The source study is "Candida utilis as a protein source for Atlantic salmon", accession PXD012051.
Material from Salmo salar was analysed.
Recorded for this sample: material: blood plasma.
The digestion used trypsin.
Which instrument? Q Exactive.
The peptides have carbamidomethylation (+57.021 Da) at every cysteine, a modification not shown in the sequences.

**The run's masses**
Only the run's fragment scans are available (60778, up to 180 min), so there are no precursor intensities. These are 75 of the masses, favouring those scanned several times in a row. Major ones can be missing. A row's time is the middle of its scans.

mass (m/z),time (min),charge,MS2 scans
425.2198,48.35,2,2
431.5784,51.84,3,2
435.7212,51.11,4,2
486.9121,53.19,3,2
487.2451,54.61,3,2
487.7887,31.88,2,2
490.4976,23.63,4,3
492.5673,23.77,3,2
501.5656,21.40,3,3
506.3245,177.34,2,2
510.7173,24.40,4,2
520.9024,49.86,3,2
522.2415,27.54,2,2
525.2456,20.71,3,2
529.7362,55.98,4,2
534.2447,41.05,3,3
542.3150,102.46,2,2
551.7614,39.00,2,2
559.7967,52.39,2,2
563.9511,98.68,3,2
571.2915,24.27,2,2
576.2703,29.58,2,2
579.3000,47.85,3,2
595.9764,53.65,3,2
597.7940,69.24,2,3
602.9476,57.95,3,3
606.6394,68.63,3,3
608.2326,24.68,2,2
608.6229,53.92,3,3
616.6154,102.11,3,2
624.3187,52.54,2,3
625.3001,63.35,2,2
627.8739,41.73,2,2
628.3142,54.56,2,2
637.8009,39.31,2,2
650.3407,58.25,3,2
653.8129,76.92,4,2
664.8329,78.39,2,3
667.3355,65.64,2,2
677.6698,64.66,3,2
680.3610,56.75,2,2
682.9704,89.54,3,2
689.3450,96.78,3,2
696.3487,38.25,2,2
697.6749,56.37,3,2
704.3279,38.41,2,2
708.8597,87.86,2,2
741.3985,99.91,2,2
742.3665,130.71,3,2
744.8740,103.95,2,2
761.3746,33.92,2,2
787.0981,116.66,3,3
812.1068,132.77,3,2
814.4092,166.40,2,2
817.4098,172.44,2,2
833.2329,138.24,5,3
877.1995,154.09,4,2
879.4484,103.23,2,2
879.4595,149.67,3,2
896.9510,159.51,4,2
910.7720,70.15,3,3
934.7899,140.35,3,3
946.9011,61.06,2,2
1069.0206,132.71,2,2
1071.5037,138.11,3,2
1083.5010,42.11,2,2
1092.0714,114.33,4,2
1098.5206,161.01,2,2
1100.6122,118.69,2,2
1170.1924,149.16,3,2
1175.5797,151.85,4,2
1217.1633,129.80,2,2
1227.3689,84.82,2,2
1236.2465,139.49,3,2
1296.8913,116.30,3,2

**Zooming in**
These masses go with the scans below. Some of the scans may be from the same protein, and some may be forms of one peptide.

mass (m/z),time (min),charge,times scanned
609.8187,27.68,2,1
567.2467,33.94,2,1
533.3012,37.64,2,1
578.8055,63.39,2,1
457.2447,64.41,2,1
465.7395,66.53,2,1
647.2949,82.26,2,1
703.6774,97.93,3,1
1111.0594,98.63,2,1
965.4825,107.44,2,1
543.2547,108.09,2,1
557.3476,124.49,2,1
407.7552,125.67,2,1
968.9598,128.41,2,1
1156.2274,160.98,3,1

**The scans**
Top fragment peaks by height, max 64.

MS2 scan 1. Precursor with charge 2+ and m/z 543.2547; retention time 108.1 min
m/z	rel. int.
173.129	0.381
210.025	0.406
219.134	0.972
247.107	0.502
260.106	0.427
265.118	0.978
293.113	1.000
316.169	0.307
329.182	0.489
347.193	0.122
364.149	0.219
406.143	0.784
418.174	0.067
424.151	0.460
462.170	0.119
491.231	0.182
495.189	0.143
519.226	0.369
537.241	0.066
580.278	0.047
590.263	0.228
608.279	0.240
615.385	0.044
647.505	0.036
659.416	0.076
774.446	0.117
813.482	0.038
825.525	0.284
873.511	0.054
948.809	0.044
What each peak is: y2 at 219.13; int(MQ) at 260.11; a2 at 265.12; b2 at 293.11; int(MIA) at 316.17; y3-H2O at 329.18; y3 at 347.19; b3-H2O at 406.14; int(AMQS) at 418.17; b3 at 424.15; b4-H2O at 519.23; b4 at 537.24; a5 at 580.28; b5-H2O at 590.26; b5 at 608.28
Sequence: EYMIAMQSL
How sure: very strong, 99%
Source protein: Serotransferrin-1 (tf1, P80426) (or a close relative)

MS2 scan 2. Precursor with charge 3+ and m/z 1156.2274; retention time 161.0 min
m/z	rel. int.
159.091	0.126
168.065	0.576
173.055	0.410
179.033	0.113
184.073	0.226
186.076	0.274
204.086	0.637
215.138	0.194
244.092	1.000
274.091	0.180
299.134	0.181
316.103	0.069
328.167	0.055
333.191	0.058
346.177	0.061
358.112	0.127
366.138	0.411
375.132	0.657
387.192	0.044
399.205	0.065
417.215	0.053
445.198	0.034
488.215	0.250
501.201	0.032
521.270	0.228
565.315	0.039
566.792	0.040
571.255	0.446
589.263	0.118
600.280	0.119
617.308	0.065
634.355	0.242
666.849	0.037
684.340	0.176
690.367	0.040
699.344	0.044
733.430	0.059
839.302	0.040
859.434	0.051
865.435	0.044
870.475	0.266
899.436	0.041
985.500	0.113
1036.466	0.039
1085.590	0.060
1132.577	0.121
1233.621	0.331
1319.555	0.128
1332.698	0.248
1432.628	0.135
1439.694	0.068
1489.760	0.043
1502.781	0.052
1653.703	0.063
What each peak is: none
Sequence: unidentified

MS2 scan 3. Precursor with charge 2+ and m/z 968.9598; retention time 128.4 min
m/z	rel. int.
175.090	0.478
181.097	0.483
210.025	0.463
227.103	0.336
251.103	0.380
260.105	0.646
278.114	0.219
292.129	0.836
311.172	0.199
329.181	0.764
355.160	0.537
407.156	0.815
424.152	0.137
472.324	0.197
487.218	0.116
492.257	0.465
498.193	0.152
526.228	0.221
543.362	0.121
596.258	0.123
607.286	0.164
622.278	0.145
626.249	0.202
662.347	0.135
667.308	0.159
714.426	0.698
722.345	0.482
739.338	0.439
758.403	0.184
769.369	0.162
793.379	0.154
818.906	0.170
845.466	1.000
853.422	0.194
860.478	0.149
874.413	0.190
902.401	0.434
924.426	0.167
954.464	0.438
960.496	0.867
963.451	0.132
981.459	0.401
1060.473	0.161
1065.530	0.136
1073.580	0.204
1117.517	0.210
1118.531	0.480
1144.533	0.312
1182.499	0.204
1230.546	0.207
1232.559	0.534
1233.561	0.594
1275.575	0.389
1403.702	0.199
What each peak is: b2 at 292.13; y3-H2O at 329.18; b3 at 407.16; int(EYM) at 424.15; y6 at 662.35; b5 at 667.31; y7 at 793.38; b8-H2O at 963.45; b8 at 981.46; b9 at 1144.53; b10 at 1275.58
Sequence: YQDFLGKEYMIAMQSL
How sure: strong, 85%
Source protein: Serotransferrin-1 (tf1, P80426) (or a close relative)

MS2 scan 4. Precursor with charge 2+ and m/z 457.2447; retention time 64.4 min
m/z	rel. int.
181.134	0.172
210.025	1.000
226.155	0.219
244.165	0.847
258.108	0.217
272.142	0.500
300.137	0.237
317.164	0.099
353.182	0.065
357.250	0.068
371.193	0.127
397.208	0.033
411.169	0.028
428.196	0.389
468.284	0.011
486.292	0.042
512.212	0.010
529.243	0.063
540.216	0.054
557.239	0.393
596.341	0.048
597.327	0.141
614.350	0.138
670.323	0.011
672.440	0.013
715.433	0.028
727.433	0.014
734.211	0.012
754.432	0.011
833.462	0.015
What each peak is: y2-H2O at 226.16; y2 at 244.17; int(QE) at 258.11; a2 at 272.14; b2 at 300.14; int(LQE-H2O) at 353.18; y3 at 357.25; int(LQE) at 371.19; b3-NH3 at 411.17; b3 at 428.20; y4-H2O at 468.28; y4 at 486.29; a4 at 529.24; b4-NH3 at 540.22; b4 at 557.24; y5-H2O at 596.34; y5-NH3 at 597.33; y5 at 614.35; b5 at 670.32; y6 at 727.43
Sequence: (+26)-CLQEIPK
How sure: strong, 90%
Source protein: Serotransferrin-1 (tf1, P80426) (or a close relative)

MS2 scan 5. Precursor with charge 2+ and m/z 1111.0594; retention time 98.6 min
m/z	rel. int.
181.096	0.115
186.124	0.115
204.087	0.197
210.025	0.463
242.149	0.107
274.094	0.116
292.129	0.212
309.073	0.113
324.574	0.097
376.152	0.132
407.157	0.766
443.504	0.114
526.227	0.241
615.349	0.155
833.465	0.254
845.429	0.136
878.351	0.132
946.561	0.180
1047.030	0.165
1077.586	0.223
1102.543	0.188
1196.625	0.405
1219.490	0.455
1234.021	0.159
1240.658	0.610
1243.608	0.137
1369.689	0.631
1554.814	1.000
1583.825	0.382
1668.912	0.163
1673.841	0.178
Against scan 3, the neutral mass is about 284.20 Da heavier. The peaks in common include scan 3's b2 and b3. Shifted by that mass: scan 3's y6 to 946.56 (y8 here), y7 to 1077.59 (y9 here).
What each peak is: int(GK) at 186.12; b2 at 292.13; b3 at 407.16; y7 at 833.47; y8 at 946.56; y9 at 1077.59; precursor-NH3²⁺ at 1102.54; y10 at 1240.66; y11 at 1369.69; y13 at 1554.81
Sequence: YQDFLGKEYMIAMQSLRK
How sure: strong, 90%
Source protein: Serotransferrin-1 (tf1, P80426) (or a close relative)

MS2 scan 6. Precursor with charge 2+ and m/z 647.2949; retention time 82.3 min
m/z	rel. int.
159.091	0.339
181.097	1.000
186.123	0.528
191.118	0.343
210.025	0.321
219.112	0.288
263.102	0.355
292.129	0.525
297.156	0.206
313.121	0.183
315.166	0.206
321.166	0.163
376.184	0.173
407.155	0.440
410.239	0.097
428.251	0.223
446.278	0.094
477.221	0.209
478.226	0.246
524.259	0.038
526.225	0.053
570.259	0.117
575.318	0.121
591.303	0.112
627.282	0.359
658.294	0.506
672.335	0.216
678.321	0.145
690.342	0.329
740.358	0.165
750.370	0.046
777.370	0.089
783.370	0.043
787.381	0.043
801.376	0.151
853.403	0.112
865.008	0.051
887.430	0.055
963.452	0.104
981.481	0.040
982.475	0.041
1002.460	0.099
Compared with scan 3, this peptide measures about 643.33 Da lighter. Shared peaks include that scan's b2, b3 and b8.
What each peak is: b2 at 292.13; int(GKE-H2O) at 297.16; y2 at 313.12; int(GKE) at 315.17; int(DFL) at 376.18; b3 at 407.16; int(LGKE) at 428.25; int(FLGK) at 446.28; int(GKEY) at 478.23; y4 at 570.26; y5 at 627.28; y6 at 740.36; y7 at 887.43; b8-H2O at 963.45; b8 at 981.48; y8 at 1002.46
Sequence: YQDFLGKEYM
How sure: very strong, 99%
Source protein: Serotransferrin-1 (tf1, P80426) (or a close relative)

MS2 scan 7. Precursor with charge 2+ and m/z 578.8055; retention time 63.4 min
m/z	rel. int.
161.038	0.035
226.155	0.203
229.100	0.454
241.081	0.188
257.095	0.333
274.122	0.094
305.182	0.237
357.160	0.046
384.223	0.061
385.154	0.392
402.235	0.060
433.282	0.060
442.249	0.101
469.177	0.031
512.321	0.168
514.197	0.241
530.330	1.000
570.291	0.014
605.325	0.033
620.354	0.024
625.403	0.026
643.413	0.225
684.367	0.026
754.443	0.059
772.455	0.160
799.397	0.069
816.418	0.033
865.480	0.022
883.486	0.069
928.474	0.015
What each peak is: int(PK) at 226.16; int(Q(-nh3)E) at 241.08; b2 at 274.12; y3 at 305.18; a3 at 357.16; int(PKGT) at 384.22; b3 at 385.15; y8²⁺ at 442.25; y5-H2O at 512.32; b4 at 514.20; y5 at 530.33; precursor-NH3²⁺ at 570.29; y6-H2O at 625.40; y6 at 643.41; y7-H2O at 754.44; y7 at 772.46; y8-H2O at 865.48; y8 at 883.49
Sequence: CLQ(-nh3)EIPKGTK
How sure: moderate, 75%
Source protein: Serotransferrin-1 (tf1, P80426) (or a close relative), if the peptide is right

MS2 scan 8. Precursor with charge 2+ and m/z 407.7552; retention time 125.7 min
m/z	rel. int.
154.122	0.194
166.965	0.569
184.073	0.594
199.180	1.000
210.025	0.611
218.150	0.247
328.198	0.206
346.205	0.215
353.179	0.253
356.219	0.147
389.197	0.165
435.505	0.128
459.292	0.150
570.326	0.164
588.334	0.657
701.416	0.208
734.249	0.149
What each peak is: a2 at 199.18; y2 at 218.15; y3-H2O at 328.20; y3 at 346.21; b3 at 356.22; y4 at 459.29; y5-H2O at 570.33; y5 at 588.33; y6 at 701.42
Sequence: LLELQAK
How sure: very strong, 99%
Source protein: Serotransferrin-1 (tf1, P80426) (or a close relative)

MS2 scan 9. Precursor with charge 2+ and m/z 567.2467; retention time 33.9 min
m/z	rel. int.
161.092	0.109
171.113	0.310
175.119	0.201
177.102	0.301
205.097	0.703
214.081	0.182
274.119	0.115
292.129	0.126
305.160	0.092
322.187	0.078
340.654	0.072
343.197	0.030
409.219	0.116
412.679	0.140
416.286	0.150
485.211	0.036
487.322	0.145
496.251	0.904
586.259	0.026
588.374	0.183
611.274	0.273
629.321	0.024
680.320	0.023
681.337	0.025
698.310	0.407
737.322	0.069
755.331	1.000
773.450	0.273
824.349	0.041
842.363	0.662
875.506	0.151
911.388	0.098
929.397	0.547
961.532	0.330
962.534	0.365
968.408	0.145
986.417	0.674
What each peak is: y1 at 175.12; a2 at 177.10; b2 at 205.10; b3-H2O at 274.12; b3 at 292.13; y2-NH3 at 305.16; y2 at 322.19; y6-H2O²⁺ at 340.65; y3 at 409.22; y8-H2O²⁺ at 412.68; y4 at 496.25; y5 at 611.27; y6 at 698.31; y7-H2O at 737.32; y7 at 755.33; y8-H2O at 824.35; y8 at 842.36; y9-H2O at 911.39; y9 at 929.40; y10-H2O at 968.41; y10 at 986.42
Sequence: FGSSGSDSSFR
How sure: very strong, 99%
Source protein: Serotransferrin-1 (tf1, P80426) (or a close relative)

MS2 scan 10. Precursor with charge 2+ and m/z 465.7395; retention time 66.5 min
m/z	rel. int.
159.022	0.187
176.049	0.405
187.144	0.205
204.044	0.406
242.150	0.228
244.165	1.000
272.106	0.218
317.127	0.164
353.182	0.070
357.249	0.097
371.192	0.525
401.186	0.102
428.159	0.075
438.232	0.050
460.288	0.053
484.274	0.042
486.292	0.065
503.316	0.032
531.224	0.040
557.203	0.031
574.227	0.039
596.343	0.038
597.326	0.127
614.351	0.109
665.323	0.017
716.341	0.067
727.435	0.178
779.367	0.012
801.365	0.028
Compared with scan 4, the neutral mass is about 16.99 Da heavier. Recurring here: that scan's y2, y3, y4, y5 and y6. Moved by the same mass: that scan's b2 to 317.13, b4 to 574.23.
What each peak is: a1 at 176.05; b1 at 204.04; int(LQ) at 242.15; y2 at 244.17; b2 at 317.13; int(LQE-H2O) at 353.18; y3 at 357.25; int(LQE) at 371.19; b3-NH3 at 428.16; int(LQEI) at 484.27; y4 at 486.29; b4-NH3 at 557.20; b4 at 574.23; y5-H2O at 596.34; y5-NH3 at 597.33; y5 at 614.35; y6 at 727.44
Sequence: (carb)-CLQEIPK
How sure: strong, 90%
Source protein: Serotransferrin-1 (tf1, P80426) (or a close relative)

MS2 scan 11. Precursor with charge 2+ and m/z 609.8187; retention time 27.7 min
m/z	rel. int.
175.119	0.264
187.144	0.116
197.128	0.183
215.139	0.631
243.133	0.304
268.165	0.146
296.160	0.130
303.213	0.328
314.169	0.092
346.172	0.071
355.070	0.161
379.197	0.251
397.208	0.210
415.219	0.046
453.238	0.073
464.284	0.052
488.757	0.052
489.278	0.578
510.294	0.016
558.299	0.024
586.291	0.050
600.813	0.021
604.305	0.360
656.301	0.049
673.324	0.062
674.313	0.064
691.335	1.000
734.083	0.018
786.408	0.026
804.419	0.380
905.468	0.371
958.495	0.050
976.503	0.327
What each peak is: y1 at 175.12; a2 at 215.14; b2 at 243.13; b3-H2O at 296.16; y2 at 303.21; b3 at 314.17; y7²⁺ at 453.24; y8²⁺ at 488.76; precursor-H2O²⁺ at 600.81; y7 at 905.47; y8-H2O at 958.50; y8 at 976.50
Sequence: IEAEEGRMKR
How sure: very weak, 35%
Source protein: Rab11 family-interacting protein 1 (LOC123726171, A0ABM3CQA5), if the peptide is right

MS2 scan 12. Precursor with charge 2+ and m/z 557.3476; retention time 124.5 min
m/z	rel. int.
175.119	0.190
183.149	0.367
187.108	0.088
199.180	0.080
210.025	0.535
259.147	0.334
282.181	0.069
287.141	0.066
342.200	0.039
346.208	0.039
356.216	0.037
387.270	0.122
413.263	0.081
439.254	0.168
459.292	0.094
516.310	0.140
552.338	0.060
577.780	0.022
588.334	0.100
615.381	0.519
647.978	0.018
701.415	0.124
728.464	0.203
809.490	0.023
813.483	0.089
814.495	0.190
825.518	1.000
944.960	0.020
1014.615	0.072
Relative to scan 8, the neutral mass is about 299.18 Da heavier. Shared peaks include that scan's y3, y4, y5 and y6.
What each peak is: b2 at 187.11; b3-H2O at 282.18; y3 at 346.21; y4 at 459.29; y5 at 588.33; y6 at 701.42; y7 at 814.50; y9 at 1014.62
Sequence: VSILLELQAK
How sure: very strong, 99%
Source protein: Serotransferrin-1 (tf1, P80426) (or a close relative)

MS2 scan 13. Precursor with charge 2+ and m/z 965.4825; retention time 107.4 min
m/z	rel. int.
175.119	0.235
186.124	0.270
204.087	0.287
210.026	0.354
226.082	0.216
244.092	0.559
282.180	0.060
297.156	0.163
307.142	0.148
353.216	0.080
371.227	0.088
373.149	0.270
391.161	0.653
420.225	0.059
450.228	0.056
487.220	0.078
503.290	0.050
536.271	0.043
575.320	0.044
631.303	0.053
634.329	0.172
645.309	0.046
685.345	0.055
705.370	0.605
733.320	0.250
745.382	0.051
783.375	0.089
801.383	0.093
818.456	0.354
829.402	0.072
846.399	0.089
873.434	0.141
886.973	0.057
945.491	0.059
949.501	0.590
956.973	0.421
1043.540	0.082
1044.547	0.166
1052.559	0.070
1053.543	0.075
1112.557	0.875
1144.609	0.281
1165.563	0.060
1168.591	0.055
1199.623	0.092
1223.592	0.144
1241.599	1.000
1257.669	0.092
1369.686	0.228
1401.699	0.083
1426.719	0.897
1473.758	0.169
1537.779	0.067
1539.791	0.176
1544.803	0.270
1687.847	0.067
What each peak is: y1 at 175.12; int(GK) at 186.12; b2-H2O at 226.08; b2 at 244.09; b3-H2O at 373.15; b3 at 391.16; b4-NH3 at 487.22; y4 at 503.29; y5 at 634.33; y11²⁺ at 685.35; y6 at 705.37; b7-NH3 at 801.38; y7 at 818.46; y8 at 949.50; precursor-NH3²⁺ at 956.97; y9 at 1112.56; y10-H2O at 1223.59; y10 at 1241.60; y11 at 1369.69; y12 at 1426.72; y13 at 1539.79
Sequence: QDFLGKEYMIAMQSLR
How sure: very strong, 99%
Source protein: Serotransferrin-1 (tf1, P80426) (or a close relative)

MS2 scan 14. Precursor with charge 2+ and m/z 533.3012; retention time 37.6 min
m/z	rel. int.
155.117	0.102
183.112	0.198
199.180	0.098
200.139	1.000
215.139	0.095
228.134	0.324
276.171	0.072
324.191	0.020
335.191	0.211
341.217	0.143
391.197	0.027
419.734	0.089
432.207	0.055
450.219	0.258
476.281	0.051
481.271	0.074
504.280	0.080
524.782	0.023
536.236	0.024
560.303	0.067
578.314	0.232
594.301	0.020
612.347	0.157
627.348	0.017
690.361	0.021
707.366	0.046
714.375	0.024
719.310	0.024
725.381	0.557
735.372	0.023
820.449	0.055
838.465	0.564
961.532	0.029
What each peak is: a2 at 200.14; b2 at 228.13; int(FK) at 276.17; b3-NH3 at 324.19; y3 at 335.19; b3 at 341.22; int(FKD) at 391.20; y7²⁺ at 419.73; y4-H2O at 432.21; y4 at 450.22; y8²⁺ at 476.28; int(LFKD) at 504.28; precursor-NH3²⁺ at 524.78; y5-H2O at 560.30; y5 at 578.31; y6-H2O at 707.37; b6-NH3 at 714.38; y6 at 725.38; y7-H2O at 820.45; y7 at 838.47
Sequence: NLLFKDSTK
How sure: very strong, 99%
Source protein: Serotransferrin-1 (tf1, P80426) (or a close relative)

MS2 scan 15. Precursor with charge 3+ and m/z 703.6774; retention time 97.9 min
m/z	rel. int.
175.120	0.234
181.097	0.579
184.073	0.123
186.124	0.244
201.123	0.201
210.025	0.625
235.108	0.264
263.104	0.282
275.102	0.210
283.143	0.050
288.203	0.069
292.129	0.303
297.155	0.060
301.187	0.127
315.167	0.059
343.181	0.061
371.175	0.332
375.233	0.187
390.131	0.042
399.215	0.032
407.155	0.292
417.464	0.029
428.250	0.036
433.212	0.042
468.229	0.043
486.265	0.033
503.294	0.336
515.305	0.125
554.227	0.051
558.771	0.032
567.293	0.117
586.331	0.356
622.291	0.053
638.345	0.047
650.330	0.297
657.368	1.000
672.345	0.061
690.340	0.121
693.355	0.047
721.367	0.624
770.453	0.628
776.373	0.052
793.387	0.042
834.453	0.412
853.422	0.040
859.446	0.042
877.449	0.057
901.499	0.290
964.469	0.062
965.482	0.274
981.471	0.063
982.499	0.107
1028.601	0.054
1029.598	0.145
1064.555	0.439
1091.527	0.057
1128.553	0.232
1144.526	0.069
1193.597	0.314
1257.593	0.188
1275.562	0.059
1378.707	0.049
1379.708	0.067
Compared with scan 5, this peptide measures about 112.09 Da lighter. Shared peaks include that scan's b2 and b3. Shifted by that mass: scan 5's y7 to 721.37 (y6 here), y8 to 834.45 (y7 here), y9 to 965.48 (y8 here), y10 to 1128.55 (y9 here), y11 to 1257.59 (y10 here).
What each peak is: y1 at 175.12; b2-NH3 at 275.10; y2 at 288.20; b2 at 292.13; int(GKE-H2O) at 297.16; int(GKE) at 315.17; y3 at 375.23; b3-NH3 at 390.13; b3 at 407.16; int(LGKE) at 428.25; y4-NH3 at 486.27; y4 at 503.29; b4 at 554.23; y5-CH4SO at 586.33; y5 at 650.33; y6-CH4SO at 657.37; y11²⁺ at 693.36; y6 at 721.37; y7-CH4SO at 770.45; y7 at 834.45; y8-CH4SO at 901.50; y16-H2O²⁺ at 964.47; y8 at 965.48; b8 at 981.47; y9-CH4SO at 1064.56; y9 at 1128.55; b9 at 1144.53; y10-CH4SO at 1193.60; y10 at 1257.59; b10 at 1275.56; y12-CH4SO at 1378.71; y12-CH4SO M+1 at 1379.71
Sequence: YQDFLGKEYMIAM(ox)QSLR
How sure: very strong, 99%
Source protein: Serotransferrin-1 (tf1, P80426) (or a close relative)

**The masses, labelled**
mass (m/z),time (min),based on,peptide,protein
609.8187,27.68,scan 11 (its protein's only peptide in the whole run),IEAEEGRMKR (only a guess),"Rab11 family-interacting protein 1 (A0ABM3CQA5), if the peptide is right (rests on one peptide)"
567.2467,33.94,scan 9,FGSSGSDSSFR,tf1 (or a close relative)
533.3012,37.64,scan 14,NLLFKDSTK,tf1 (or a close relative)
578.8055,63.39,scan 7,CLQ(-nh3)EIPKGTK (uncertain),"tf1 (or a close relative), if the peptide is right"
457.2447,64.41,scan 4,(+26)-CLQEIPK,tf1 (or a close relative)
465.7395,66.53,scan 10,(carb)-CLQEIPK,tf1 (or a close relative)
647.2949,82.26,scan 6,YQDFLGKEYM,tf1 (or a close relative)
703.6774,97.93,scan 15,YQDFLGKEYMIAM(ox)QSLR,tf1 (or a close relative)
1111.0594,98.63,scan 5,YQDFLGKEYMIAMQSLRK,tf1 (or a close relative)
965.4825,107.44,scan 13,QDFLGKEYMIAMQSLR,tf1 (or a close relative)
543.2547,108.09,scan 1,EYMIAMQSL,tf1 (or a close relative)
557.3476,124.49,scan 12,VSILLELQAK,tf1 (or a close relative)
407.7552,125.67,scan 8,LLELQAK,tf1 (or a close relative)
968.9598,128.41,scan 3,YQDFLGKEYMIAMQSL,tf1 (or a close relative)
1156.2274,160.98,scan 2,no label,-

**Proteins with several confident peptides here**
- Scans 1, 3, 4, 5, 6, 8, 9, 10, 12, 13, 14 and 15: 11 peptides of Serotransferrin-1 (tf1, P80426). These scans cover residues 604-624, 633-648 and 652-669 of its 690 residues. Each could also come from a close relative. Scan 7 may belong here too.